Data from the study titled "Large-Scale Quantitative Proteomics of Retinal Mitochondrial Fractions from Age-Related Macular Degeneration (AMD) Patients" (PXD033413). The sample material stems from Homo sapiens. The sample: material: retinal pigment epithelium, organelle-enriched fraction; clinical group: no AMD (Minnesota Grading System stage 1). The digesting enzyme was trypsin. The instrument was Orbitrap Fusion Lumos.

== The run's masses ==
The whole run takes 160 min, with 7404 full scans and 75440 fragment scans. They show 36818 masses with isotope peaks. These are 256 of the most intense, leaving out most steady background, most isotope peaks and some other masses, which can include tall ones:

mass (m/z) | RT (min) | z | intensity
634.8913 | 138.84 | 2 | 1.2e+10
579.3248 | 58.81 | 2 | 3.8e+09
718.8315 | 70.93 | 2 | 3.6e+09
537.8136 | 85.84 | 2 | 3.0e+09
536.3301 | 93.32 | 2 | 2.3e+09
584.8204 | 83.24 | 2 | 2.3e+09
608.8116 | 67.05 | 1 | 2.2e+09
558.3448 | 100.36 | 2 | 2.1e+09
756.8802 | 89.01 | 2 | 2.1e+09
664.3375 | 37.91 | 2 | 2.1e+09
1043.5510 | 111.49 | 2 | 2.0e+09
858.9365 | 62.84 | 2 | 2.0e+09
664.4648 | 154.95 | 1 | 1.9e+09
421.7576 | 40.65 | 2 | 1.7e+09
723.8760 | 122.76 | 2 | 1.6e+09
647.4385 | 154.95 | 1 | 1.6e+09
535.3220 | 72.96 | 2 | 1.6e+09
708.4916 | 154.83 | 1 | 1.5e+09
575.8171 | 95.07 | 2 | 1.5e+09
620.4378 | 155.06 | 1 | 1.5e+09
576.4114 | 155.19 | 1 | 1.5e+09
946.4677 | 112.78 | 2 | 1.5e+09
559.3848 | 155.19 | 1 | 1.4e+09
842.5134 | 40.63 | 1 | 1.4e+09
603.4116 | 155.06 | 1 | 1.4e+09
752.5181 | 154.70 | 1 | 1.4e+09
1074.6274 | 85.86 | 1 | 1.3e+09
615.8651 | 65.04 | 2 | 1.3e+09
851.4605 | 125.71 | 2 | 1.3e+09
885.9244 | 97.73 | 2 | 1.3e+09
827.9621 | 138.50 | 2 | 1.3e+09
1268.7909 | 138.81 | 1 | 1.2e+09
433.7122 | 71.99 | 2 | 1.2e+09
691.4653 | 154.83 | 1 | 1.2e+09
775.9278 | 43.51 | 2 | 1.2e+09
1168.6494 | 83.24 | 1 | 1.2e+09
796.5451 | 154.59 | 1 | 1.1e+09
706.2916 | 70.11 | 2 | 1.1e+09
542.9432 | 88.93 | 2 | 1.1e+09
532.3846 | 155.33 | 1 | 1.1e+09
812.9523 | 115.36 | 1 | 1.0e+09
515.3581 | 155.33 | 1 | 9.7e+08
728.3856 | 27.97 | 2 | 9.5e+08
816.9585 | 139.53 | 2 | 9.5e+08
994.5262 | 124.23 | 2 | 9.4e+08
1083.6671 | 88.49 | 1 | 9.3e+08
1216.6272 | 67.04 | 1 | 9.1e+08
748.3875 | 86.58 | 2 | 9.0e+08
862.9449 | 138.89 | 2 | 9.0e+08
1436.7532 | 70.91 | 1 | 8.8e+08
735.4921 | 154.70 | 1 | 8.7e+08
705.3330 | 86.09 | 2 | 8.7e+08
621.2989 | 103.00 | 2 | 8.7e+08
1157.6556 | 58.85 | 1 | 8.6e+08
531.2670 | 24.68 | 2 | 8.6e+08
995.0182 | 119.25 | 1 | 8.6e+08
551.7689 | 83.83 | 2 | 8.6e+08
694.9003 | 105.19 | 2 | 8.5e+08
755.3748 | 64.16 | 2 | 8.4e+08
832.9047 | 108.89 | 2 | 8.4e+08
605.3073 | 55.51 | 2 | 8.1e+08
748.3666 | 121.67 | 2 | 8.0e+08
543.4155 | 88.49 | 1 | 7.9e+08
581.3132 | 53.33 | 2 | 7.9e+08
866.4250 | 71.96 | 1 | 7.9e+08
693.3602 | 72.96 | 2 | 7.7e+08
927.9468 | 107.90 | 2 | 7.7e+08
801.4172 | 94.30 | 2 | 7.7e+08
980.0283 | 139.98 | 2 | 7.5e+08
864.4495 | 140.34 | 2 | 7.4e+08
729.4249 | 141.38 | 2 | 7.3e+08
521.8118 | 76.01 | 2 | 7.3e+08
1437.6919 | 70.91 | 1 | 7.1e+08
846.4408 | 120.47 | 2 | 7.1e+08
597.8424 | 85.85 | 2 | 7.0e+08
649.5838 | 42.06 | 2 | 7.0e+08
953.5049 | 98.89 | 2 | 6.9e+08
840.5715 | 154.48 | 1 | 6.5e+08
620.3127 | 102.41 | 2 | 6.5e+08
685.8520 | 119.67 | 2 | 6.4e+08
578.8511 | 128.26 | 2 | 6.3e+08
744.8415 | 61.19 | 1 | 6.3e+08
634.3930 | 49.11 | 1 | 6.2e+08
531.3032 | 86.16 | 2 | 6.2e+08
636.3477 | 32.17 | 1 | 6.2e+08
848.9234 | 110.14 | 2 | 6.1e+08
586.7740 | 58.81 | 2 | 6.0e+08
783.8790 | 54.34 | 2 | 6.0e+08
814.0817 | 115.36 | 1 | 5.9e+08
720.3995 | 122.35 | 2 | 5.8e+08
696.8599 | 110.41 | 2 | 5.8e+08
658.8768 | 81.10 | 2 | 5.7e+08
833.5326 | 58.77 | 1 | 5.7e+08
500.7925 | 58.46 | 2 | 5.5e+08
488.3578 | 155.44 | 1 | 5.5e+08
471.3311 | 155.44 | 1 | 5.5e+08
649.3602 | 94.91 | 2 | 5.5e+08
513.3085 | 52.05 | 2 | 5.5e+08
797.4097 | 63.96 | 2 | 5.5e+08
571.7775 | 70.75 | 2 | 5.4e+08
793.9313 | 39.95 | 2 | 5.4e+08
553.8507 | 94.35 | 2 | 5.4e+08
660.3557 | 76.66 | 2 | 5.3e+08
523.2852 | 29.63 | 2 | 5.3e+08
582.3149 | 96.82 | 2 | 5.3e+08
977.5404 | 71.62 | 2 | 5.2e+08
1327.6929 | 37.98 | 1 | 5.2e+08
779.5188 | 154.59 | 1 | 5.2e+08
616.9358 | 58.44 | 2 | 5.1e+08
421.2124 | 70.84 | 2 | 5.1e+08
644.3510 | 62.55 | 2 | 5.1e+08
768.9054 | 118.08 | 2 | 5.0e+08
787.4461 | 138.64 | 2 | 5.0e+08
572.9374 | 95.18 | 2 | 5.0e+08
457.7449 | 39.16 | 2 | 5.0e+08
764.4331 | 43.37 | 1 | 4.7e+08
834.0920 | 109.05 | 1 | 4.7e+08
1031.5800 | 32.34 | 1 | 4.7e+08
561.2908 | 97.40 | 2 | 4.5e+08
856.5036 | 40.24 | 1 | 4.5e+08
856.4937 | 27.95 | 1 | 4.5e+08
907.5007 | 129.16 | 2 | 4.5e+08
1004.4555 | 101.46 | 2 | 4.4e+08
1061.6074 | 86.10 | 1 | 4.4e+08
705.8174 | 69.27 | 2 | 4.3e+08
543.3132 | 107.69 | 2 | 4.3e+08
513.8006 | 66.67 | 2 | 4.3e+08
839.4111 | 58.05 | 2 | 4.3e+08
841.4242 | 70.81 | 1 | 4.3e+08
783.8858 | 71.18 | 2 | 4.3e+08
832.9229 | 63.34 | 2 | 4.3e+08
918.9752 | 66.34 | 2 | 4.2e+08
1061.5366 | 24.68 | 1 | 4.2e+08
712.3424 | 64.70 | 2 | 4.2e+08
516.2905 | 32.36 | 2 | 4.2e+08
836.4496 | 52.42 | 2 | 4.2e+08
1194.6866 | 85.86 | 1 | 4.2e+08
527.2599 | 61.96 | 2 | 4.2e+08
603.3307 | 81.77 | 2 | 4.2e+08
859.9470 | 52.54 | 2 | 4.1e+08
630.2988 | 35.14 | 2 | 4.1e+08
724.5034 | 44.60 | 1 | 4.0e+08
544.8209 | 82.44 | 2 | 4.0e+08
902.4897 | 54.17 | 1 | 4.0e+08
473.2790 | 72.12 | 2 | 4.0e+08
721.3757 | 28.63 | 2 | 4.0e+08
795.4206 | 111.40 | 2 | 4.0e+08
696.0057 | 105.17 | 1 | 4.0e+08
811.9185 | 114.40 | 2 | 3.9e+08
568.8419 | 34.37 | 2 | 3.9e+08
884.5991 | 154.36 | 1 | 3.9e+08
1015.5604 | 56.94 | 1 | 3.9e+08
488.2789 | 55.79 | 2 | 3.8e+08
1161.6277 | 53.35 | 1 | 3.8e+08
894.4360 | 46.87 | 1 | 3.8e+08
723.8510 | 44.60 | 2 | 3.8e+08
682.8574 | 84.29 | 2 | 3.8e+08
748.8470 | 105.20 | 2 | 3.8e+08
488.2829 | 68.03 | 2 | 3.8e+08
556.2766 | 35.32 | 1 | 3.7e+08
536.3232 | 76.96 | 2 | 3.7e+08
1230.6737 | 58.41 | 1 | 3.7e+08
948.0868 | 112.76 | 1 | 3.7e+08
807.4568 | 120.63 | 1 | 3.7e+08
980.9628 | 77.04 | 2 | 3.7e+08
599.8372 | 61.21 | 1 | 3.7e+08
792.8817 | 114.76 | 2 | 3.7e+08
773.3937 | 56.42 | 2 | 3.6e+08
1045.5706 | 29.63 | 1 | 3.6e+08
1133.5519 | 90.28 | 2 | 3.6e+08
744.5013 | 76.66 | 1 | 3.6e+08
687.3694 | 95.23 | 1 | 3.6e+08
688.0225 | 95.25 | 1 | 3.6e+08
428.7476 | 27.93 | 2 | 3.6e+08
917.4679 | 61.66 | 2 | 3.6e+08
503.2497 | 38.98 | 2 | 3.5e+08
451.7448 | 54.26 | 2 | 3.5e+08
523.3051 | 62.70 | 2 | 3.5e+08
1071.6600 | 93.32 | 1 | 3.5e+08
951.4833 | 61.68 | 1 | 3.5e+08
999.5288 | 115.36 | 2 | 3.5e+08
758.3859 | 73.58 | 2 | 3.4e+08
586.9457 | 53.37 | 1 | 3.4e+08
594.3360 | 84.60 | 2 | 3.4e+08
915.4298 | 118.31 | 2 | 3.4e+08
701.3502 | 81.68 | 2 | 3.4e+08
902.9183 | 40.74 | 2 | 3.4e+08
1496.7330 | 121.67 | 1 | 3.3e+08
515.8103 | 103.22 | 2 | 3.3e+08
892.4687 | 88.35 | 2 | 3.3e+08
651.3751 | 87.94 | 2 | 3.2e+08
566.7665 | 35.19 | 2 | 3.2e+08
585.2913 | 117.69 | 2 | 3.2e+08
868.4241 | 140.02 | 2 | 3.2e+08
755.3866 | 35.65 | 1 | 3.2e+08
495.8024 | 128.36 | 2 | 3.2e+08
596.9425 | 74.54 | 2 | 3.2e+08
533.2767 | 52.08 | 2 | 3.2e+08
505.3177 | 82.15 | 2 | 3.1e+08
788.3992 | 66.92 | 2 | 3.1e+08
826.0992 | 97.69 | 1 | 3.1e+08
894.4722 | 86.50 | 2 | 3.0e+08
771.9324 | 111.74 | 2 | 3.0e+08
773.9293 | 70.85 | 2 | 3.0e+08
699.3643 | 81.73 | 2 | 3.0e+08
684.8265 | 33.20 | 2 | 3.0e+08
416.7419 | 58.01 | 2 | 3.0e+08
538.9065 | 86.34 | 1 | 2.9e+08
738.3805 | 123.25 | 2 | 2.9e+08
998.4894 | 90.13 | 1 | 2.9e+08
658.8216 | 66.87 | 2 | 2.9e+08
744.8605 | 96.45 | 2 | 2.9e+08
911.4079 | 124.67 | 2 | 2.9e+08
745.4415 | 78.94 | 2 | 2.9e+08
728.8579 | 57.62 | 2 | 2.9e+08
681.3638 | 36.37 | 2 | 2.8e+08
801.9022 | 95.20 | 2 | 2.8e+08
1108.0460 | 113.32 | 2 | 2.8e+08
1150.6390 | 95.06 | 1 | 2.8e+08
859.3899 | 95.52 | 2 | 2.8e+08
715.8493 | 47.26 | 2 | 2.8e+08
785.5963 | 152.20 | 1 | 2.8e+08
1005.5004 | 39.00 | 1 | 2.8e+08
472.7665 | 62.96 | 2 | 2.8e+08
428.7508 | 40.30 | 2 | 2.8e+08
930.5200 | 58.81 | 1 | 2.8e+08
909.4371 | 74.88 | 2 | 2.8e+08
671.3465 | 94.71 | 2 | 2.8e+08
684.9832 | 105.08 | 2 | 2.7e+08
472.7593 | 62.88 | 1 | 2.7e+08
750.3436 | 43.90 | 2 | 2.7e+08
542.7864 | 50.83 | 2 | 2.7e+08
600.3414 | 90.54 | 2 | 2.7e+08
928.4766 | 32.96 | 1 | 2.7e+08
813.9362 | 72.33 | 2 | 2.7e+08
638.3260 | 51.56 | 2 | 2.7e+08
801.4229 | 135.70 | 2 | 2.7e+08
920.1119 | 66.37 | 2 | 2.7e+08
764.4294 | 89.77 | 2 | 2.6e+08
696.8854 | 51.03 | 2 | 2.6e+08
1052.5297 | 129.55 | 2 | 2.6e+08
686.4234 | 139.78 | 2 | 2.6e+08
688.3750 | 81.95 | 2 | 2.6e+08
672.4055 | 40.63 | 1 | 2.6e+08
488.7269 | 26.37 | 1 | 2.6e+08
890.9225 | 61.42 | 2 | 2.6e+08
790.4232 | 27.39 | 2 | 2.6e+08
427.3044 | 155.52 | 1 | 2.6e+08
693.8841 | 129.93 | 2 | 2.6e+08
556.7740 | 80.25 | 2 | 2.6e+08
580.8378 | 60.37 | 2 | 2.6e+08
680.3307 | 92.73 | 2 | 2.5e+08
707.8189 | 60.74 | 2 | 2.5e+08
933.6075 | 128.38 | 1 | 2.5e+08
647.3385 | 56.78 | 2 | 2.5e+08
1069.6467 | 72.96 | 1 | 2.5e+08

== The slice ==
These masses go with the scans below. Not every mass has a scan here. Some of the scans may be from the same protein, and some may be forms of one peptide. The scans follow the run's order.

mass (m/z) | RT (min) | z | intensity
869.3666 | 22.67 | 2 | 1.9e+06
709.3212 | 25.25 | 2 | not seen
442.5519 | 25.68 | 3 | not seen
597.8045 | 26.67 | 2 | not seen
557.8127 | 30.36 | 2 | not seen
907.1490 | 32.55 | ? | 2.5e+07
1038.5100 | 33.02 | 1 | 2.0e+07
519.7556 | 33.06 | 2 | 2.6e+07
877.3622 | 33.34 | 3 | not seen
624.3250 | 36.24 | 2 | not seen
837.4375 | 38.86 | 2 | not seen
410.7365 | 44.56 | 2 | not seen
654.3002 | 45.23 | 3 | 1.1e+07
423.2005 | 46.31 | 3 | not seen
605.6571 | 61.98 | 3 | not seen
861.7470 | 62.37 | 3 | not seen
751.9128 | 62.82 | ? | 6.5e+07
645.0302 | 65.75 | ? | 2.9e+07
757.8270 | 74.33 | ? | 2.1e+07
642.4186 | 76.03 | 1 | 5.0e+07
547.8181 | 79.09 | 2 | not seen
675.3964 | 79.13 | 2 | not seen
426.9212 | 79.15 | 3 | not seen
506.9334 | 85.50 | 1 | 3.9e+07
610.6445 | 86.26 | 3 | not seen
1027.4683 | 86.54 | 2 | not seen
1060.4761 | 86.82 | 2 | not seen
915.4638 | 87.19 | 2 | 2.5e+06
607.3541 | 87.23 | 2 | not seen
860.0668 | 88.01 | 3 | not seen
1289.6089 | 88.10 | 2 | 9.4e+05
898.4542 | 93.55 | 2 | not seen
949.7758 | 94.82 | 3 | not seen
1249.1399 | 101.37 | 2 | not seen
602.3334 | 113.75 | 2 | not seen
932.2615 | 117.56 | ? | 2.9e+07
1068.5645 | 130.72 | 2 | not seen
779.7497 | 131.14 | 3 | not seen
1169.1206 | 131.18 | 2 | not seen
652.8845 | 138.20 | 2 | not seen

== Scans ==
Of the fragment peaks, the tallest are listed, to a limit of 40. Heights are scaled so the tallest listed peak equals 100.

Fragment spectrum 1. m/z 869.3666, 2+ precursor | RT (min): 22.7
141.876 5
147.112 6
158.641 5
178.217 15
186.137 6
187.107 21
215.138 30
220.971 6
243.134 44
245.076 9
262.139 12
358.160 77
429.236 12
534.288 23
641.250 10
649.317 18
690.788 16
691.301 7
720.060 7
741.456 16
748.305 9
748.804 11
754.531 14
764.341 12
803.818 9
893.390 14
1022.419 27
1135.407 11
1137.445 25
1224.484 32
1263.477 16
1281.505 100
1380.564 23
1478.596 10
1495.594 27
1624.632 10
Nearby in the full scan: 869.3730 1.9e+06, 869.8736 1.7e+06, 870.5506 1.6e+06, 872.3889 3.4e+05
Assigned peaks:
m/z 147.11: y1
m/z 262.14: y2
m/z 534.29: y5
m/z 649.32: y6
m/z 764.34: y7
m/z 893.39: y8
m/z 1022.42: y9
m/z 1137.45: y10
m/z 1224.48: y11
m/z 1281.51: y12
m/z 641.25: y12++
m/z 1380.56: y13
m/z 690.79: y13++
m/z 1495.59: y14
m/z 748.31: y14++
m/z 1624.63: y15
m/z 243.13: b2
m/z 358.16: b3
m/z 1263.48: y12-H2O
m/z 1478.60: y14-NH3
m/z 803.82: y15-H2O++
m/z 215.14: a2
m/z 245.08: int. ED
m/z 748.80: y14++ iso1
Rank 1: IEDVGSDEEDDSGKDK, probability 0.99
Protein: Heat shock protein HSP 90-beta (HSP90AB1, P08238) (or a close relative)

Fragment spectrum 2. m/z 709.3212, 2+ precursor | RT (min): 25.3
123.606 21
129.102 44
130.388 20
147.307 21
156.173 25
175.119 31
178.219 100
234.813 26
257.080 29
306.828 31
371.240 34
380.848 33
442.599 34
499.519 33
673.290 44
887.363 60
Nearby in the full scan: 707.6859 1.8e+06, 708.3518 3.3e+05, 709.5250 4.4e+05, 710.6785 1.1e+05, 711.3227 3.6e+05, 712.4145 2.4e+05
Assigned peaks: none made
Rank 1: unidentified

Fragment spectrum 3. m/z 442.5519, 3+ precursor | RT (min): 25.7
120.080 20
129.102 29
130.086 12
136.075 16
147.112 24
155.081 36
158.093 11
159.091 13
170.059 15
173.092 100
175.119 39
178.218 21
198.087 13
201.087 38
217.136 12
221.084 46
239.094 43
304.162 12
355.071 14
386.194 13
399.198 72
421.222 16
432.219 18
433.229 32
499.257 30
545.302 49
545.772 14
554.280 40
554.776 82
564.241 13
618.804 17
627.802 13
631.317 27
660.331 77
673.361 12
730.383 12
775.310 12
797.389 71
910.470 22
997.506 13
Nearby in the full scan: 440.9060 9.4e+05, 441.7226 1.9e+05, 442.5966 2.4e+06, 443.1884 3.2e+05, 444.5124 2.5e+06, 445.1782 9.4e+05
Assigned peaks:
m/z 175.12: y1
m/z 304.16: y2
m/z 432.22: y3
m/z 545.30: y4
m/z 660.33: y5
m/z 797.39: y6
m/z 399.20: y6++
m/z 910.47: y7
m/z 997.51: y8
m/z 499.26: y8++
m/z 627.80: y10++
m/z 201.09: b2
m/z 158.09: y1-NH3
m/z 554.28: y9-H2O++
m/z 554.78: y9-NH3++
m/z 618.80: y10-H2O++
m/z 173.09: a2
Rank 1: AEQSLHDLQER, probability 0.99
Protein: Stromal interaction molecule 1 (STIM1, Q13586)

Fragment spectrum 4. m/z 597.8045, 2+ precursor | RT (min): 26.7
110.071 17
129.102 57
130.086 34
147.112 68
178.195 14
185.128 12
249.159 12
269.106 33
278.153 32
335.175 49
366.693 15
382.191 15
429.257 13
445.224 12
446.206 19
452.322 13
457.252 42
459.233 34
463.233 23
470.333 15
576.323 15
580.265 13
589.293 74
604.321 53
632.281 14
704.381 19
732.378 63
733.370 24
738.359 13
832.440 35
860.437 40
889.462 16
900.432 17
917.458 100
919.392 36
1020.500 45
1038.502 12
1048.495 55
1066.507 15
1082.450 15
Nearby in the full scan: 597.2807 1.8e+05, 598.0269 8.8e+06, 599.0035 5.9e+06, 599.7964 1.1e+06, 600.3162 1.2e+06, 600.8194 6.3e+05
Assigned peaks:
m/z 147.11: y1
m/z 278.15: y2
m/z 335.18: y3
m/z 463.23: y4
m/z 738.36: y6
m/z 1038.50: y9
m/z 457.25: b4
m/z 604.32: b5
m/z 732.38: b6
m/z 366.69: b6++
m/z 860.44: b7
m/z 917.46: b8
m/z 459.23: b8++
m/z 1048.50: b9
m/z 129.10: y1-H2O
m/z 130.09: y1-NH3
m/z 445.22: y4-H2O
m/z 446.21: y4-NH3
m/z 1020.50: y9-H2O
m/z 900.43: b8-NH3
m/z 429.26: a4
m/z 576.32: a5
m/z 704.38: a6
m/z 832.44: a7
m/z 889.46: a8
m/z 589.29: p-NH3++
Rank 1: RNSVFQQGMK, probability 0.99
Protein: Sodium/potassium-transporting ATPase subunit alpha-1 (ATP1A1, P05023) (or a close relative)

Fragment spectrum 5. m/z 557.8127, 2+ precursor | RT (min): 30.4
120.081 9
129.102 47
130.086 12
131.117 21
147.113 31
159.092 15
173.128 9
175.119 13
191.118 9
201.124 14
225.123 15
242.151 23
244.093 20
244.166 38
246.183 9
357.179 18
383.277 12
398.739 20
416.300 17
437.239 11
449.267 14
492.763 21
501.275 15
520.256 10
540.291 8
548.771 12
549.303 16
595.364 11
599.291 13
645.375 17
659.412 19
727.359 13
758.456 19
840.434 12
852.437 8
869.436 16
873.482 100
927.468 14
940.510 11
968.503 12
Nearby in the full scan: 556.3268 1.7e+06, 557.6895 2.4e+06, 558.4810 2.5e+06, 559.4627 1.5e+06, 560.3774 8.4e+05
Assigned peaks:
m/z 147.11: y1
m/z 416.30: y3
m/z 645.38: y5
m/z 758.46: y6
m/z 873.48: y7
m/z 437.24: y7++
m/z 501.28: y8++
m/z 242.15: b2
m/z 357.18: b3
m/z 129.10: y1-H2O
m/z 130.09: y1-NH3
m/z 492.76: y8-NH3++
m/z 225.12: b2-NH3
m/z 549.30: p-NH3++
m/z 244.09: int. QD
Rank 1: LQDLNDLRK, probability 0.99
Protein: Protein Hook homolog 1 (HOOK1, Q9UJC3)

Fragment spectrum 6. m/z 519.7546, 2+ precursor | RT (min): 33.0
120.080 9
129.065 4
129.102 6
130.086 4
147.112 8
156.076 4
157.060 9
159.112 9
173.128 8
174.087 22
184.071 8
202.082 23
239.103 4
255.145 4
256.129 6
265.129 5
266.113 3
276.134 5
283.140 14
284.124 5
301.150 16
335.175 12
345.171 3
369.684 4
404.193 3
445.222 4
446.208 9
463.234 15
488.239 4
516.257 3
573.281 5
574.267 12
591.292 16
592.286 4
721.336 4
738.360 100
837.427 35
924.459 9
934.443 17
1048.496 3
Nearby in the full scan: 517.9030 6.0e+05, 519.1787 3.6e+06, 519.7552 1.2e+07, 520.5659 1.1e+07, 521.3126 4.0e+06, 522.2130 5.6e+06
Relative to scan 4, this peptide measures about 156.10 Da lighter. The peaks in common include scan 4's y1, y3, y4 and y6. Moved by the same mass: scan 4's b4 to 301.15 (b3 here).
Assigned peaks:
m/z 147.11: y1
m/z 335.18: y3
m/z 463.23: y4
m/z 591.29: y5
m/z 738.36: y6
m/z 369.68: y6++
m/z 837.43: y7
m/z 924.46: y8
m/z 202.08: b2
m/z 301.15: b3
m/z 129.10: y1-H2O
m/z 130.09: y1-NH3
m/z 445.22: y4-H2O
m/z 446.21: y4-NH3
m/z 574.27: y5-NH3
m/z 721.34: y6-NH3
m/z 184.07: b2-H2O
m/z 283.14: b3-H2O
m/z 284.12: b3-NH3
m/z 174.09: a2
m/z 276.13: int. FQ
m/z 404.19: int. FQQ
m/z 120.08: Imm-F
Rank 1: NSVFQQGMK, probability 0.99
Protein: Sodium/potassium-transporting ATPase subunit alpha-1 (ATP1A1, P05023) (or a close relative)

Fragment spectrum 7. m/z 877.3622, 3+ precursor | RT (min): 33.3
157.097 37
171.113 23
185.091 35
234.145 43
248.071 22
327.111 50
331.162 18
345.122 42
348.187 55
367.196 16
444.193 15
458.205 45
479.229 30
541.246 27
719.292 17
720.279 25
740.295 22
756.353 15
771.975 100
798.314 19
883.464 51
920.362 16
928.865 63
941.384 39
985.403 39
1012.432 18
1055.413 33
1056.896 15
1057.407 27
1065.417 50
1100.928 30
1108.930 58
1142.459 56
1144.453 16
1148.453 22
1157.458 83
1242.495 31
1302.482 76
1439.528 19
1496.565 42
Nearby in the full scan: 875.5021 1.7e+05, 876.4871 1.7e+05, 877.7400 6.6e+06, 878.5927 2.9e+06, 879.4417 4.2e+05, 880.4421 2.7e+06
Assigned peaks: none made
Rank 1: no confident match

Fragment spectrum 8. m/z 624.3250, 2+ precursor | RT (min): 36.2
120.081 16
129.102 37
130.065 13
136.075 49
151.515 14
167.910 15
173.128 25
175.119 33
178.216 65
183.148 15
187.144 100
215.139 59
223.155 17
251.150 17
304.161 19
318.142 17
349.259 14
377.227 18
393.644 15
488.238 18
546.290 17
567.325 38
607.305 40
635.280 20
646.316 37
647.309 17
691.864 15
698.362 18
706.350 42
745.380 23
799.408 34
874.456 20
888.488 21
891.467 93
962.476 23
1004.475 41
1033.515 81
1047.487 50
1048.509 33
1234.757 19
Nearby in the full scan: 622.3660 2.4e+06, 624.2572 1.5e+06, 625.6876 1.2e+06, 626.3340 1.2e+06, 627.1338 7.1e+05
Assigned peaks:
m/z 567.33: y5
m/z 698.36: y6
m/z 799.41: y7
m/z 962.48: y8
m/z 1033.52: y9
m/z 215.14: b2
m/z 129.10: y1-H2O
m/z 187.14: a2
m/z 136.08: Imm-Y
Rank 1: TLAYTMPSHVK, probability 0.99
Protein: Zinc finger FYVE domain-containing protein 26 (ZFYVE26, Q68DK2)

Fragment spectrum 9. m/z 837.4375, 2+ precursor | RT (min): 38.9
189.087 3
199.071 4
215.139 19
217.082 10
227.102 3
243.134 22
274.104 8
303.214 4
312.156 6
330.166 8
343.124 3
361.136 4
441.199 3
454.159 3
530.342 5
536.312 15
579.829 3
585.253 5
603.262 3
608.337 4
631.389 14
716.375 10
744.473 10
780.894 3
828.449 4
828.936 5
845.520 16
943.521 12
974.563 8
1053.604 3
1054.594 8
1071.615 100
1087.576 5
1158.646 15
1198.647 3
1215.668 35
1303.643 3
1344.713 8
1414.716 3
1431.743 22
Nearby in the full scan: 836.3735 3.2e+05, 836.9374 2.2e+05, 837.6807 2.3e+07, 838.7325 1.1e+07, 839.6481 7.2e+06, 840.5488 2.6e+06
Assigned peaks:
m/z 303.21: y2
m/z 530.34: y4
m/z 631.39: y5
m/z 744.47: y6
m/z 845.52: y7
m/z 974.56: y8
m/z 1071.62: y9
m/z 536.31: y9++
m/z 1158.65: y10
m/z 579.83: y10++
m/z 1215.67: y11
m/z 608.34: y11++
m/z 1344.71: y12
m/z 1431.74: y13
m/z 716.38: y13++
m/z 780.89: y14++
m/z 243.13: b2
m/z 330.17: b3
m/z 603.26: b6
m/z 1053.60: y9-H2O
m/z 1054.59: y9-NH3
m/z 1198.65: y11-NH3
m/z 1414.72: y13-NH3
m/z 312.16: b3-H2O
m/z 441.20: b4-H2O
m/z 585.25: b6-H2O
m/z 215.14: a2
m/z 189.09: int. ES-CO
m/z 199.07: int. ES-H2O
m/z 217.08: int. ES
m/z 227.10: int. PE
m/z 274.10: int. SEG
m/z 361.14: int. SEGS
Rank 1: LESEGSPETLTNLRK, probability 0.99
Protein: Very-long-chain (3R)-3-hydroxyacyl-CoA dehydratase 3 (HACD3, Q9P035)

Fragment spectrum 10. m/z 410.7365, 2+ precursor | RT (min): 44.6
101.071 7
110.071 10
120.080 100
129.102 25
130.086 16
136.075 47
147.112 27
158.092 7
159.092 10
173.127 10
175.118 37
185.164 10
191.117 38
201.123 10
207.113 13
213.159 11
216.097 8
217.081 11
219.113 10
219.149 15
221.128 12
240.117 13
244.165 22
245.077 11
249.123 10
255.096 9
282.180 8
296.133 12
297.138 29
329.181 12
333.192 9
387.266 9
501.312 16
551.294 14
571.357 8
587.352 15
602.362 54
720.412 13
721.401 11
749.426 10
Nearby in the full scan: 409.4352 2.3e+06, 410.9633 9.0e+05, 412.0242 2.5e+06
Assigned peaks:
m/z 175.12: y1
m/z 387.27: y3
m/z 501.31: y4
m/z 602.36: y5
m/z 749.43: y6
m/z 219.11: b2
m/z 158.09: y1-NH3
m/z 191.12: a2
m/z 329.18: int. TNL
m/z 120.08: Imm-F
Rank 1: AFTNLVR, probability 0.99
Protein: Vezatin (VEZT, Q9HBM0)

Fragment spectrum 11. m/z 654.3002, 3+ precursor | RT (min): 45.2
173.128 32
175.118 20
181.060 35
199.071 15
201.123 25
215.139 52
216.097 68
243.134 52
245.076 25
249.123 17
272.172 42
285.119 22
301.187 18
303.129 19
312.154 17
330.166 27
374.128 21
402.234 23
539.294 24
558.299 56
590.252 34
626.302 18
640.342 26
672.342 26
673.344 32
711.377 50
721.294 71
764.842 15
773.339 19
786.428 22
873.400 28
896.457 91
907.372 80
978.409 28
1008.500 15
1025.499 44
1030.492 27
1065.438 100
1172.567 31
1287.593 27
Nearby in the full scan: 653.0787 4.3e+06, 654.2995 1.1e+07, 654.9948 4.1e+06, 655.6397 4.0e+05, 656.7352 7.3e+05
Assigned peaks:
m/z 301.19: y3
m/z 402.23: y4
m/z 539.29: y5
m/z 640.34: y6
m/z 711.38: y7
m/z 896.46: y9
m/z 1025.50: y10
m/z 1172.57: y11
m/z 1287.59: y12
m/z 773.34: y14++
m/z 873.40: y16++
m/z 216.10: b2
m/z 303.13: b3
m/z 1065.44: b9
m/z 199.07: b2-NH3
m/z 285.12: b3-H2O
m/z 173.13: int. SL-CO
m/z 201.12: int. SL
m/z 245.08: int. ED
Rank 1: SQSLEEDFEGQATHTGPK, probability 0.99
Protein: Phosducin (PDC, P20941)
Apparently also in the isolation window: IESAWMNGEDR [z=2] - y1 175.12, b2 243.13, b3 330.17, y5 590.25, y6 721.29, y7 907.37, y8 978.41

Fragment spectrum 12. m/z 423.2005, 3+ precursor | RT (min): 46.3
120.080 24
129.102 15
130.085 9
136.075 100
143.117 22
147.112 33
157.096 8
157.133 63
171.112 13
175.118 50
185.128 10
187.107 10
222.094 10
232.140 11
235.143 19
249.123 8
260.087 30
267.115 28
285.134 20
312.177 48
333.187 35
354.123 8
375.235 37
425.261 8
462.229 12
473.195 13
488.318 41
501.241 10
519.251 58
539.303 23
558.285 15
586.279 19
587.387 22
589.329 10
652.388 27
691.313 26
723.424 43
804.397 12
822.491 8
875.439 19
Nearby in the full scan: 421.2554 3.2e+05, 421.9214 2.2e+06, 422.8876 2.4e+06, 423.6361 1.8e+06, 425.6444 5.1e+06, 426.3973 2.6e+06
Assigned peaks:
m/z 175.12: y1
m/z 232.14: y2
m/z 333.19: y3
m/z 462.23: y4
m/z 519.25: y5
m/z 285.13: b2
m/z 473.20: b4
m/z 586.28: b5
m/z 501.24: y5-H2O
m/z 558.29: a5
m/z 120.08: Imm-F
m/z 136.08: Imm-Y
Rank 1: FHMGLYGETGR, probability 0.99
Protein: Testis-expressed protein 264 (TEX264, Q9Y6I9)
Apparently also in the isolation window: ALSGDVALNIHR [z=3] - b2 185.13, y2 312.18, y3 425.26, y4 539.30, y5 652.39, y6 723.42, y7 822.49

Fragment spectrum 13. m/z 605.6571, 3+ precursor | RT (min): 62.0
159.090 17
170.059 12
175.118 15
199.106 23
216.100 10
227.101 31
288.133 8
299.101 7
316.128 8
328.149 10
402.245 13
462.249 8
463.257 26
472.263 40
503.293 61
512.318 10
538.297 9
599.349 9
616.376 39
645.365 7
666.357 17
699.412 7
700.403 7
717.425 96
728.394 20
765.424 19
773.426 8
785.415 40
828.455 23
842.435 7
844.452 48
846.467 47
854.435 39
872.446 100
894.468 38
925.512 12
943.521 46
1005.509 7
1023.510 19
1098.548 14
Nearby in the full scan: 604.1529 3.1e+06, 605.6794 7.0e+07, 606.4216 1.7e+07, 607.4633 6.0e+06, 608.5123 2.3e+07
Assigned peaks:
m/z 175.12: y1
m/z 402.25: y3
m/z 503.29: y4
m/z 616.38: y5
m/z 717.43: y6
m/z 846.47: y7
m/z 943.52: y8
m/z 472.26: y8++
m/z 512.32: b4
m/z 599.35: b5
m/z 728.39: b6
m/z 785.42: b7
m/z 872.45: b8
m/z 1098.55: b10
m/z 699.41: y6-H2O
m/z 700.40: y6-NH3
m/z 828.46: y7-H2O
m/z 925.51: y8-H2O
m/z 463.26: y8-H2O++
m/z 842.44: y15-H2O++
m/z 854.44: b8-H2O
m/z 844.45: a8
m/z 199.11: int. PE-CO
m/z 216.10: int. TN
m/z 227.10: int. PE
m/z 328.15: int. PET
Rank 1: LRLESEGSPETLTNLR, probability 0.99
Protein: Very-long-chain (3R)-3-hydroxyacyl-CoA dehydratase 3 (HACD3, Q9P035)
Apparently also in the isolation window: WEEVQSYIR [z=2] - b2 316.13, y4 538.30, y5 666.36, y6 765.42, y7 894.47, y8 1023.51

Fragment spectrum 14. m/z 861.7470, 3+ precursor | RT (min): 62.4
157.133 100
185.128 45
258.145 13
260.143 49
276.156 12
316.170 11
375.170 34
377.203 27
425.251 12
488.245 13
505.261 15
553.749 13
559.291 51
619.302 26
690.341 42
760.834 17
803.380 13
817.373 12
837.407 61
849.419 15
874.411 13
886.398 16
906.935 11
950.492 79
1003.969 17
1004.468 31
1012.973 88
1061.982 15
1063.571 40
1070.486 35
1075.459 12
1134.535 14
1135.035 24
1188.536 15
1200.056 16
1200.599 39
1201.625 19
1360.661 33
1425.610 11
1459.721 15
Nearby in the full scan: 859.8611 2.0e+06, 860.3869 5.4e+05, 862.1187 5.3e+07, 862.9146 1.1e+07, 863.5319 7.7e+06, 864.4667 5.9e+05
Assigned peaks:
m/z 276.16: y2
m/z 377.20: y3
m/z 505.26: y4
m/z 619.30: y5
m/z 690.34: y6
m/z 837.41: y7
m/z 950.49: y8
m/z 1063.57: y9
m/z 1360.66: y11
m/z 1459.72: y12
m/z 849.42: y14++
m/z 906.94: y15++
m/z 1012.97: y17++
m/z 1070.49: y18++
m/z 1134.54: y19++
m/z 1200.06: y20++
m/z 185.13: b2
m/z 316.17: b3
m/z 559.29: b5
m/z 886.40: b8
m/z 760.83: b13++
m/z 817.37: b14++
m/z 258.15: y2-H2O
m/z 1003.97: y17-H2O++
m/z 1004.47: y17-NH3++
m/z 1061.98: y18-NH3++
m/z 553.75: b10-H2O++
m/z 157.13: a2
m/z 260.14: int. MK
m/z 375.17: int. MKD
m/z 1135.04: y19++ iso1
Rank 1: AIMKDPDDHTVC[Carbamidomethyl]HLLFANQTEK, probability 0.99
Protein: NADH-cytochrome b5 reductase 3 (CYB5R3, P00387)

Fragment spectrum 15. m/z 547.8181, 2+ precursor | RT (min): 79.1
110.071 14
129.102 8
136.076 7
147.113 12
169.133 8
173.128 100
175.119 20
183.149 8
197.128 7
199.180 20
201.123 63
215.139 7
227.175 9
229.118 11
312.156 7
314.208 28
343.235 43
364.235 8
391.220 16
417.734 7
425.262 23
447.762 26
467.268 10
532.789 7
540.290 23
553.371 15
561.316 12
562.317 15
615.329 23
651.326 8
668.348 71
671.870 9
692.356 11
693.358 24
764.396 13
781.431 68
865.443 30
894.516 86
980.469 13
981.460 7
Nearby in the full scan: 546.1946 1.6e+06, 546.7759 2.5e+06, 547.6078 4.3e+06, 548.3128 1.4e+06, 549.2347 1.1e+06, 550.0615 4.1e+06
Assigned peaks:
m/z 175.12: y1
m/z 425.26: y3
m/z 540.29: y4
m/z 668.35: y5
m/z 781.43: y6
m/z 391.22: y6++
m/z 894.52: y7
m/z 447.76: y7++
m/z 201.12: b2
m/z 314.21: b3
m/z 651.33: y5-NH3
m/z 173.13: a2
m/z 199.18: int. IL-CO
m/z 227.18: int. IL
m/z 110.07: Imm-H
Rank 1: SILLQDHIR, probability 0.99
Protein: Atlastin-3 (ATL3, Q6DD88)

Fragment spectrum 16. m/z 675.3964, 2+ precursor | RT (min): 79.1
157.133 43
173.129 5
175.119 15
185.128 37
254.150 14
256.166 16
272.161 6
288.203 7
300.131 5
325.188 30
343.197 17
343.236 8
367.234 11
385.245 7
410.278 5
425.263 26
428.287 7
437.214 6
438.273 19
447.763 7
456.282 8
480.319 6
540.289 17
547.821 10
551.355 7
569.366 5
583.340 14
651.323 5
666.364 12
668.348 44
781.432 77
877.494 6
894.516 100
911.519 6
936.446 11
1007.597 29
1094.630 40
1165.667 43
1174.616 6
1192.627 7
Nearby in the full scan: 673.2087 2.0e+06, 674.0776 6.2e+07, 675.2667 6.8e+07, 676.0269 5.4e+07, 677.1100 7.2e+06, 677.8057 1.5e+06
Relative to scan 15, this peptide measures about 255.16 Da heavier. The peaks in common include scan 15's y1, y3, y4, y5, y6, y7 and y7++. Shifted by that mass: scan 15's b2 to 456.28 (b5 here), b3 to 569.37 (b6 here).
Assigned peaks:
m/z 175.12: y1
m/z 288.20: y2
m/z 425.26: y3
m/z 540.29: y4
m/z 668.35: y5
m/z 781.43: y6
m/z 894.52: y7
m/z 447.76: y7++
m/z 1007.60: y8
m/z 1094.63: y9
m/z 547.82: y9++
m/z 1165.67: y10
m/z 583.34: y10++
m/z 185.13: b2
m/z 256.17: b3
m/z 343.20: b4
m/z 456.28: b5
m/z 569.37: b6
m/z 651.32: y5-NH3
m/z 877.49: y7-NH3
m/z 325.19: b4-H2O
m/z 438.27: b5-H2O
m/z 551.36: b6-H2O
m/z 157.13: a2
m/z 428.29: a5
m/z 254.15: int. LAS-H2O
m/z 272.16: int. LAS
m/z 385.25: int. LASI
Rank 1: ALASILLQDHIR, probability 0.99
Protein: Atlastin-3 (ATL3, Q6DD88)

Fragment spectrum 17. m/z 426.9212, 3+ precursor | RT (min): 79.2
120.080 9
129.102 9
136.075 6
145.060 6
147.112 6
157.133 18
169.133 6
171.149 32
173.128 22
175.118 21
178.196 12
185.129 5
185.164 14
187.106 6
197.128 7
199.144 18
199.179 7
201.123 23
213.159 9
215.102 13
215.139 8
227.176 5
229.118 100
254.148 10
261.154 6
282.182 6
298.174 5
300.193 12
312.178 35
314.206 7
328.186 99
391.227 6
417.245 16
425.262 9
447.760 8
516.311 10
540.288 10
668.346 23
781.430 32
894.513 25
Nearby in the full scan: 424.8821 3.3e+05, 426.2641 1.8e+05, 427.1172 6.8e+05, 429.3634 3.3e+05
Against scan 16, this peptide measures about 71.04 Da lighter. Shared peaks include that scan's y1, y3, y4, y5, y6, y7 and y7++. Moved by the same mass: scan 16's b3 to 185.13 (b2 here).
Assigned peaks:
m/z 175.12: y1
m/z 425.26: y3
m/z 540.29: y4
m/z 668.35: y5
m/z 781.43: y6
m/z 894.51: y7
m/z 447.76: y7++
m/z 185.13: b2
m/z 254.15: b3-H2O
m/z 157.13: a2
m/z 314.21: int. SIL
Rank 1: LASILLQDHIR, probability 0.98
Protein: Atlastin-3 (ATL3, Q6DD88)

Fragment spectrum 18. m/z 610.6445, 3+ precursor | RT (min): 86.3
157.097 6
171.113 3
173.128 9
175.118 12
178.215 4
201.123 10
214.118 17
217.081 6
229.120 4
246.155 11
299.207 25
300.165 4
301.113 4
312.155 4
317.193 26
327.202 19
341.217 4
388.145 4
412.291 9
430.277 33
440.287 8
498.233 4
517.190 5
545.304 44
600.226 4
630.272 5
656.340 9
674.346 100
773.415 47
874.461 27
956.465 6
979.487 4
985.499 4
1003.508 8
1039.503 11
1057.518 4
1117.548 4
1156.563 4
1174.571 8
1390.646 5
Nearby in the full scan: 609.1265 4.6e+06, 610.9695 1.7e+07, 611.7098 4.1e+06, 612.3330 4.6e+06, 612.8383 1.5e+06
Assigned peaks:
m/z 175.12: y1
m/z 246.16: y2
m/z 317.19: y3
m/z 430.28: y4
m/z 545.30: y5
m/z 674.35: y6
m/z 773.42: y7
m/z 874.46: y8
m/z 1003.51: y9
m/z 1117.55: y10
m/z 1174.57: y11
m/z 1390.65: y13
m/z 157.10: b2
m/z 214.12: b3
m/z 327.20: b4
m/z 440.29: b5
m/z 956.47: b10
m/z 1057.52: b11
m/z 300.17: y3-NH3
m/z 656.34: y6-H2O
m/z 985.50: y9-H2O
m/z 1039.50: b11-H2O
m/z 299.21: a4
m/z 412.29: a5
m/z 171.11: int. GI
m/z 173.13: int. IS-CO
m/z 201.12: int. IS
m/z 217.08: int. SE
m/z 229.12: int. VE
m/z 301.11: int. EGN
m/z 388.15: int. SEGN
Rank 1: GVGIISEGNETVEDIAAR, probability 0.99
Protein: Sodium/potassium-transporting ATPase subunit alpha-1 (ATP1A1, P05023) (or a close relative)

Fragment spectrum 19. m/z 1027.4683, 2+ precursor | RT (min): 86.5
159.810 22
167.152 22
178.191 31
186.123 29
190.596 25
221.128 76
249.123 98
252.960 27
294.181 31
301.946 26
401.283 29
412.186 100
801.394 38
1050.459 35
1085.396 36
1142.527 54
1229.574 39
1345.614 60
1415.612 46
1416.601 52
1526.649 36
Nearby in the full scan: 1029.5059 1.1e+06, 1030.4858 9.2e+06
Assigned peaks:
m/z 801.39: y6
m/z 1142.53: y9
m/z 1229.57: y10
m/z 1415.61: y12
m/z 249.12: b2
m/z 412.19: b3
m/z 1526.65: y13-NH3
m/z 221.13: a2
Rank 1: TFYVQADSPEDMHSWIK, probability 0.90
Protein: Pleckstrin homology domain-containing family A member 2 (PLEKHA2, Q9HB19)

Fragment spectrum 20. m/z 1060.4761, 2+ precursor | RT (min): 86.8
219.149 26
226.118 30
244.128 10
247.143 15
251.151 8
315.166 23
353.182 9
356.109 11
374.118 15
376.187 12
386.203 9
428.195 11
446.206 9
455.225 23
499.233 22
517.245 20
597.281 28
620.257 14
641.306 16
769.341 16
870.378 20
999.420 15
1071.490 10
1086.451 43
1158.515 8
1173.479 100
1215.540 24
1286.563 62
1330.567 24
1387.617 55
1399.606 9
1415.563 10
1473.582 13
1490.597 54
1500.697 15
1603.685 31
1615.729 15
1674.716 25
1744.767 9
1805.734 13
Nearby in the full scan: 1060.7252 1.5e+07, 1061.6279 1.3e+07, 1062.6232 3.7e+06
Assigned peaks:
m/z 597.28: y4
m/z 870.38: y7
m/z 999.42: y8
m/z 1086.45: y9
m/z 1173.48: y10
m/z 1286.56: y11
m/z 1387.62: y12
m/z 1500.70: y13
m/z 1615.73: y14
m/z 1744.77: y15
m/z 247.14: b2
m/z 376.19: b3
m/z 620.26: b5
m/z 219.15: a2
m/z 356.11: int. EED-H2O
m/z 374.12: int. EED
Rank 1: FVEEDLTLSSETGDYC[Carbamidomethyl]VR, probability 0.99
Protein: Cytochrome P450 7B1 (CYP7B1, O75881)
Apparently also in the isolation window: GSVAMAIC[Carbamidomethyl]DGSSSQQWHLEG [z=2] - b3 244.13, b4 315.17, b5 446.21, y4 455.23, b6 517.25, y5 641.31, y9 1071.49, y10 1158.52, y11 1215.54, y12 1330.57, y13 1490.60, y14 1603.69, y15 1674.72

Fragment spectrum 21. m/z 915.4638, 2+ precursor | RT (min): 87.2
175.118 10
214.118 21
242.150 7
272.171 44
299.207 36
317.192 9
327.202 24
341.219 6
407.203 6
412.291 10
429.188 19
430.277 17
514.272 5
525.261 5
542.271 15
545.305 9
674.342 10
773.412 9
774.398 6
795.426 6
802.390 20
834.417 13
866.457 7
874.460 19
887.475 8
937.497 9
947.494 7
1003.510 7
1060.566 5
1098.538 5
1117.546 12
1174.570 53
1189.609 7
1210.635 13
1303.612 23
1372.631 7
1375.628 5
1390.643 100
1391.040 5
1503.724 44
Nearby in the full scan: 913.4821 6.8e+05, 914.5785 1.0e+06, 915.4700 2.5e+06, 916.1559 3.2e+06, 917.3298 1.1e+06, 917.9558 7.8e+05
The same neutral mass as scan 18, at another charge. The peaks in common include scan 18's y5, y6, y7, y8, y9, y10, y11 and y13.
Assigned peaks:
m/z 175.12: y1
m/z 317.19: y3
m/z 430.28: y4
m/z 545.31: y5
m/z 674.34: y6
m/z 773.41: y7
m/z 874.46: y8
m/z 1003.51: y9
m/z 1117.55: y10
m/z 1174.57: y11
m/z 1303.61: y12
m/z 1390.64: y13
m/z 1503.72: y14
m/z 214.12: b3
m/z 327.20: b4
m/z 1372.63: y13-H2O
m/z 299.21: a4
Rank 1: GVGIISEGNETVEDIAAR, probability 0.99
Protein: Sodium/potassium-transporting ATPase subunit alpha-1 (ATP1A1, P05023) (or a close relative)

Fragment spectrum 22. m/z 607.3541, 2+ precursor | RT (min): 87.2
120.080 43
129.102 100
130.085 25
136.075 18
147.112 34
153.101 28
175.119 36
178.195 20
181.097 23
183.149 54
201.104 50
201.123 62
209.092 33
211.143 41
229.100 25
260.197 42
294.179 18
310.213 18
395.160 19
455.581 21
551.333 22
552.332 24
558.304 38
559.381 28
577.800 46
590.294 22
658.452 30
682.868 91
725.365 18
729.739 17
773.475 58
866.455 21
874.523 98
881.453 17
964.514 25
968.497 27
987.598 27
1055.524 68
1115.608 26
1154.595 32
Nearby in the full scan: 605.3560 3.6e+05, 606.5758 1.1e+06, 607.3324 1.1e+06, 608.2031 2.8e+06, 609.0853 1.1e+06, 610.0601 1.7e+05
Assigned peaks:
m/z 147.11: y1
m/z 260.20: y2
m/z 559.38: y5
m/z 658.45: y6
m/z 773.48: y7
m/z 874.52: y8
m/z 987.60: y9
m/z 129.10: y1-H2O
m/z 130.09: y1-NH3
m/z 209.09: b2-H2O
Rank 1: EPITDVSVIIK, probability 0.99
Protein: C-myc promoter-binding protein (DENND4A, Q7Z401)

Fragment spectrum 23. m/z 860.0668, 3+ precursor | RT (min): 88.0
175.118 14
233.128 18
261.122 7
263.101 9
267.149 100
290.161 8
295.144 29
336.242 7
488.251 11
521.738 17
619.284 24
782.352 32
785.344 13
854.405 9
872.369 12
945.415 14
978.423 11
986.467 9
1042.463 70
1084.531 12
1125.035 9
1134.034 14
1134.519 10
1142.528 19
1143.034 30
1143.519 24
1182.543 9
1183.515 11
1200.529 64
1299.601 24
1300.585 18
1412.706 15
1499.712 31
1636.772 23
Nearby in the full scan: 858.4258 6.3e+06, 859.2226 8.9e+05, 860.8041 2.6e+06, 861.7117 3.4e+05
Assigned peaks:
m/z 175.12: y1
m/z 488.25: y4
m/z 619.28: y5
m/z 782.35: y6
m/z 945.42: y7
m/z 1042.46: y8
m/z 521.74: y8++
m/z 1143.52: y9
m/z 1200.53: y10
m/z 1299.60: y11
m/z 1412.71: y12
m/z 1499.71: y13
m/z 1636.77: y14
m/z 854.41: y15++
m/z 1142.53: y21++
m/z 295.14: b2
m/z 1182.54: y10-H2O
m/z 1183.52: y10-NH3
m/z 1134.03: y21-NH3++
m/z 267.15: a2
m/z 233.13: int. PY-CO
m/z 261.12: int. PY
m/z 1143.03: y21++ iso1
Rank 1: FFSSETTAAHSLVGTPYYMSPER, probability 0.99
Protein: Serine/threonine-protein kinase Nek6 (NEK6, Q9HC98)

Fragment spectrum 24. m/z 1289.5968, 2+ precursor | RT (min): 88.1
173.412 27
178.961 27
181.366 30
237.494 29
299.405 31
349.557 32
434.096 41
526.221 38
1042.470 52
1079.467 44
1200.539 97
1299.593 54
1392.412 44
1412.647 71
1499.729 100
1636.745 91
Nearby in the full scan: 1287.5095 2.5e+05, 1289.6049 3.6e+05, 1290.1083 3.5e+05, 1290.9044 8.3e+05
Same neutral mass as scan 23, at another charge and at about the same time. Shared peaks include scan 23's y8, y10, y11 and y13.
Assigned peaks:
m/z 1042.47: y8
m/z 1200.54: y10
m/z 1299.59: y11
m/z 1499.73: y13
m/z 1079.47: b10
Rank 1: FFSSETTAAHSLVGTPYYMSPER, probability 0.60
Protein: Serine/threonine-protein kinase Nek6 (NEK6, Q9HC98), if the peptide is right

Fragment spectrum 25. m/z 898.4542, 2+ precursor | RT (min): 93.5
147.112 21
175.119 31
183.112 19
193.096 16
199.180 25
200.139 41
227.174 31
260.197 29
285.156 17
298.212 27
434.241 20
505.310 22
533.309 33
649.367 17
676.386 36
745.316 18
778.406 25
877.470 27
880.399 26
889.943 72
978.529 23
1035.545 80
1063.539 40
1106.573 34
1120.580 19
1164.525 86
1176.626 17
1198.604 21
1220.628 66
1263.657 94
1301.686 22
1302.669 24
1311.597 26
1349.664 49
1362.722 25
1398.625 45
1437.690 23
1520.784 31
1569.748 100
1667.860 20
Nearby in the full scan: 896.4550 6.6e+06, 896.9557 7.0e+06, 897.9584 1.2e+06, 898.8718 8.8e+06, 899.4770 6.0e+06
Assigned peaks:
m/z 175.12: y1
m/z 1164.53: y10
m/z 1311.60: y11
m/z 1398.63: y12
m/z 227.17: b2
m/z 298.21: b3
m/z 199.18: a2
Rank 1: IIAVSFPSTANEENFR picked at isotope +1, probability 0.90
Apparently also in the isolation window: KFSAVSLC[Carbamidomethyl]NISTEVLK [z=2] - y1 147.11, y2 260.20, b4 434.24, b5 533.31, y6 676.39, y9 1063.54, b10 1120.58, y10 1176.63, y11 1263.66, y12 1362.72, y15 1667.86

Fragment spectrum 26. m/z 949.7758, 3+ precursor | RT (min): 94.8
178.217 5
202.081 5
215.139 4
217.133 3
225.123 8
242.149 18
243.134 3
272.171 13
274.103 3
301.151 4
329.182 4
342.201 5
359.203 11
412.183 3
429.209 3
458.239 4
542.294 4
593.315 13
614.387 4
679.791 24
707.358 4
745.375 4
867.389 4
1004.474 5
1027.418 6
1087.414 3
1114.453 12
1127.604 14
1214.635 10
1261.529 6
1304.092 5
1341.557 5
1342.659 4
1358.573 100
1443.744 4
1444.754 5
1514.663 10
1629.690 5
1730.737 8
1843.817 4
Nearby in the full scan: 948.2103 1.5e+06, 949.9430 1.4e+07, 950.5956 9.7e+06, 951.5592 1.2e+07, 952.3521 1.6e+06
Assigned peaks:
m/z 272.17: y2
m/z 359.20: y3
m/z 593.32: y5
m/z 707.36: y6
m/z 867.39: y7
m/z 1027.42: y8
m/z 1114.45: y9
m/z 1261.53: y10
m/z 1358.57: y11
m/z 679.79: y11++
m/z 1514.66: y13
m/z 1629.69: y14
m/z 1730.74: y15
m/z 1843.82: y16
m/z 242.15: b2
m/z 329.18: b3
m/z 542.29: b5
m/z 1341.56: y11-NH3
m/z 225.12: b2-NH3
m/z 202.08: int. SN
m/z 215.14: int. LT
m/z 274.10: int. TDG
m/z 301.15: int. SNV
m/z 429.21: int. QSNV
Rank 1: IQSNVEGLYLTDGVPFSC[Carbamidomethyl]C[Carbamidomethyl]NPHSPR, probability 0.99
Protein: Rod outer segment membrane protein 1 (ROM1, Q03395)

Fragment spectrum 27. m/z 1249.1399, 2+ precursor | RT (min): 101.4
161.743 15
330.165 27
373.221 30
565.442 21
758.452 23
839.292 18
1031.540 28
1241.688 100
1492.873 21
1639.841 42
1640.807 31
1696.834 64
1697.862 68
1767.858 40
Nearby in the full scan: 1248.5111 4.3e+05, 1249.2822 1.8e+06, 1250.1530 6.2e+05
Assigned peaks:
m/z 373.22: y3
m/z 758.45: y7
m/z 1031.54: y10
m/z 1241.69: y12
m/z 1639.84: y16
m/z 1696.83: y17
m/z 1767.86: y18
m/z 330.17: b3
Rank 1: SLELSSLAGPGEDPLSADSLGKPTR, probability 0.90
Protein: Phosphatidylinositol-3,5-bisphosphate 3-phosphatase MTMR3 (MTMR3, Q13615)

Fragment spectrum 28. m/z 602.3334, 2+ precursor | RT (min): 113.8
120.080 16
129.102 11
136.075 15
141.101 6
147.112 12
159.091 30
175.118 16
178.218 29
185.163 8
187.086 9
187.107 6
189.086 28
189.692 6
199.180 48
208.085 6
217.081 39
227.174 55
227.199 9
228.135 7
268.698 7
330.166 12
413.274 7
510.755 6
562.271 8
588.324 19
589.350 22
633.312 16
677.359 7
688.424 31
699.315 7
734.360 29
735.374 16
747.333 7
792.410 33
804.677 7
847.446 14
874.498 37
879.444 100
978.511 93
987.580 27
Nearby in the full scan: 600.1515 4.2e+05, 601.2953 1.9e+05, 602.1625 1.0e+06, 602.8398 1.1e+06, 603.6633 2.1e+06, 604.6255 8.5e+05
Assigned peaks:
m/z 147.11: y1
m/z 589.35: y5
m/z 688.42: y6
m/z 874.50: y7
m/z 987.58: y8
m/z 217.08: b2
m/z 330.17: b3
m/z 129.10: y1-H2O
m/z 189.09: a2
m/z 159.09: Imm-W
Rank 1: SELWVSLIEK, probability 0.99
Protein: Calpain-7 (CAPN7, Q9Y6W3)
Apparently also in the isolation window: LLVSGFWGVAR [z=2] - y1 175.12, b2 227.17, b4 413.27, y5 588.32, y7 792.41, y8 879.44, y9 978.51

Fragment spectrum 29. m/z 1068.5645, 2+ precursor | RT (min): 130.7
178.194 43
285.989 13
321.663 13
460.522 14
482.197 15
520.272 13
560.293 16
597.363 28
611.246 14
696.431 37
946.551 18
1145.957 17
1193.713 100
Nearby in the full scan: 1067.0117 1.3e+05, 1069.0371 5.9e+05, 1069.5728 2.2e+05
Assigned peaks:
m/z 597.36: b5
m/z 696.43: b6
Rank 1: VVREIVETERMYVQDLR picked at isotope +1, probability 0.30
Protein: Pleckstrin homology domain-containing family G member 3 (PLEKHG3, A1L390), if the peptide is right

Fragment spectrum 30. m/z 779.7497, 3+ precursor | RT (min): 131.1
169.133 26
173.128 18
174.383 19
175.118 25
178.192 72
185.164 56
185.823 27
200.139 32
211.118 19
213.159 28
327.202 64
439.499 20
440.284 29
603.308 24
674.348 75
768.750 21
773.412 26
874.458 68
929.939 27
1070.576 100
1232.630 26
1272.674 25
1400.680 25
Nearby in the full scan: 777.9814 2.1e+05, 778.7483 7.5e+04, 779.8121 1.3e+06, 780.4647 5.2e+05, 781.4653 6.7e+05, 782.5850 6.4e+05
Assigned peaks:
m/z 175.12: y1
m/z 603.31: y5
m/z 674.35: y6
m/z 773.41: y7
m/z 874.46: y8
m/z 1070.58: y10
m/z 213.16: b2
m/z 327.20: b3
m/z 440.28: b4
m/z 185.16: a2
Rank 1: VINIINAAQENSPVTVAEALDR, probability 0.90
Protein: High affinity cAMP-specific and IBMX-insensitive 3',5'-cyclic phosphodiesterase 8B (PDE8B, O95263)

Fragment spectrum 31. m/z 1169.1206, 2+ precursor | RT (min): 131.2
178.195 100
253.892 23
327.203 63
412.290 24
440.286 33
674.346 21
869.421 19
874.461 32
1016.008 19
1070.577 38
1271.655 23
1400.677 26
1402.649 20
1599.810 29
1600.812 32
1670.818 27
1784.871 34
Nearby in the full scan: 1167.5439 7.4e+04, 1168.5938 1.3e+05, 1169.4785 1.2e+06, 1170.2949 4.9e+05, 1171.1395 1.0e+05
Same neutral mass as scan 30, at another charge and at about the same time. The peaks in common include that scan's b3, b4, y6, y8 and y10.
Assigned peaks:
m/z 674.35: y6
m/z 874.46: y8
m/z 1070.58: y10
m/z 1271.66: y12
m/z 1400.68: y13
m/z 1599.81: y15
m/z 1670.82: y16
m/z 1784.87: y17
m/z 327.20: b3
m/z 440.29: b4
m/z 412.29: a4
m/z 1600.81: y15 iso1
Rank 1: VINIINAAQENSPVTVAEALDR, probability 0.90
Protein: High affinity cAMP-specific and IBMX-insensitive 3',5'-cyclic phosphodiesterase 8B (PDE8B, O95263)

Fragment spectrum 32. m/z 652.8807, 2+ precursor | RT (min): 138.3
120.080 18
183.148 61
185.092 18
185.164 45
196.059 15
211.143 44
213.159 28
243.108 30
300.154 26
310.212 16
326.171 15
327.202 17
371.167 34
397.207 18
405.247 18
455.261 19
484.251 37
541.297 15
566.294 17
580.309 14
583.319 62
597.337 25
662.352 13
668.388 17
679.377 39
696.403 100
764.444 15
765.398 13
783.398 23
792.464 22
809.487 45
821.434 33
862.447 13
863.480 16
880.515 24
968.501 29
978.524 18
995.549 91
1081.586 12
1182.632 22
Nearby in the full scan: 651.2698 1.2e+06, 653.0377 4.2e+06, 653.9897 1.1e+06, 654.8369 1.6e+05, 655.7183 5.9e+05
Assigned peaks: none made
Rank 1: no reliable match

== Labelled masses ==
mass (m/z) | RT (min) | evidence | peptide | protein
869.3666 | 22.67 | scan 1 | IEDVGSDEEDDSGKDK | HSP90AB1 (or a close relative)
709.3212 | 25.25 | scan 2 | no label | -
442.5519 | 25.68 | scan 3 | AEQSLHDLQER | STIM1
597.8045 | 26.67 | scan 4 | RNSVFQQGMK | ATP1A1 (or a close relative)
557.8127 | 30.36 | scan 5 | LQDLNDLRK | HOOK1
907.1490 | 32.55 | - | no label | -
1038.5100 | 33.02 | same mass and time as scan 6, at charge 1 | NSVFQQGMK | ATP1A1 (or a close relative)
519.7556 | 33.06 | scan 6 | NSVFQQGMK | ATP1A1 (or a close relative)
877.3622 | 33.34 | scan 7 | no label | -
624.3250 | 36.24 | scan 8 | TLAYTMPSHVK | ZFYVE26
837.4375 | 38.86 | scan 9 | LESEGSPETLTNLRK | HACD3
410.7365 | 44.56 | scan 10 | AFTNLVR | VEZT
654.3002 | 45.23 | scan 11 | SQSLEEDFEGQATHTGPK | PDC
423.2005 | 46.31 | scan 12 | FHMGLYGETGR | TEX264
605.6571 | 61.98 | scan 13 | LRLESEGSPETLTNLR | HACD3
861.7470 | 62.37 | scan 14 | AIMKDPDDHTVC[Carbamidomethyl]HLLFANQTEK | CYB5R3
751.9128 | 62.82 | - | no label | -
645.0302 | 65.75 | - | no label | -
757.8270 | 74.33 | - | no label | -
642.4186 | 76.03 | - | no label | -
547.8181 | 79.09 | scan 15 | SILLQDHIR | ATL3
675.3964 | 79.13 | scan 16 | ALASILLQDHIR | ATL3
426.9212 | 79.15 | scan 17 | LASILLQDHIR | ATL3
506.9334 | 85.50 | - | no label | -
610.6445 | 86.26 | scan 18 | GVGIISEGNETVEDIAAR | ATP1A1 (or a close relative)
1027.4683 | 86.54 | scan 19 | TFYVQADSPEDMHSWIK | PLEKHA2
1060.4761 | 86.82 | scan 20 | FVEEDLTLSSETGDYC[Carbamidomethyl]VR | CYP7B1
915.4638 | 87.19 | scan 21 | GVGIISEGNETVEDIAAR | ATP1A1 (or a close relative)
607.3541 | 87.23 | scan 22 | EPITDVSVIIK | DENND4A
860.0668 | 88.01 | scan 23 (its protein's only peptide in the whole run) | FFSSETTAAHSLVGTPYYMSPER | NEK6 (rests on one peptide)
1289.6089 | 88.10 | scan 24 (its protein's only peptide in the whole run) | FFSSETTAAHSLVGTPYYMSPER (uncertain) | NEK6, if the peptide is right (rests on one peptide)
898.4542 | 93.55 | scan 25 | IIAVSFPSTANEENFR picked at isotope +1 | -
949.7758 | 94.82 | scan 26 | IQSNVEGLYLTDGVPFSC[Carbamidomethyl]C[Carbamidomethyl]NPHSPR | ROM1
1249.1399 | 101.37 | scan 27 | SLELSSLAGPGEDPLSADSLGKPTR | MTMR3
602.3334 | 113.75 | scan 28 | SELWVSLIEK | CAPN7
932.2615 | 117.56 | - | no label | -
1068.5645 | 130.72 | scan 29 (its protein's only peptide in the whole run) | VVREIVETERMYVQDLR picked at isotope +1 (only a guess) | PLEKHG3, if the peptide is right (rests on one peptide)
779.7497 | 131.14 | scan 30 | VINIINAAQENSPVTVAEALDR | PDE8B
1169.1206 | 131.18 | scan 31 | VINIINAAQENSPVTVAEALDR | PDE8B
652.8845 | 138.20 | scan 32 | no label | -

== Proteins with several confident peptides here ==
- Scans 4, 6, 18 and 21: 3 peptides of Sodium/potassium-transporting ATPase subunit alpha-1 (ATP1A1, P05023). These scans cover residues 630-647 and 941-950 of its 1023 residues. Each could also come from a close relative.
- Scans 9 and 13: 2 peptides of Very-long-chain (3R)-3-hydroxyacyl-CoA dehydratase 3 (HACD3, Q9P035). These scans cover residues 131-147 of its 362 residues.
- Scans 15, 16 and 17: 3 peptides of Atlastin-3 (ATL3, Q6DD88). These scans cover residues 45-56 of its 541 residues.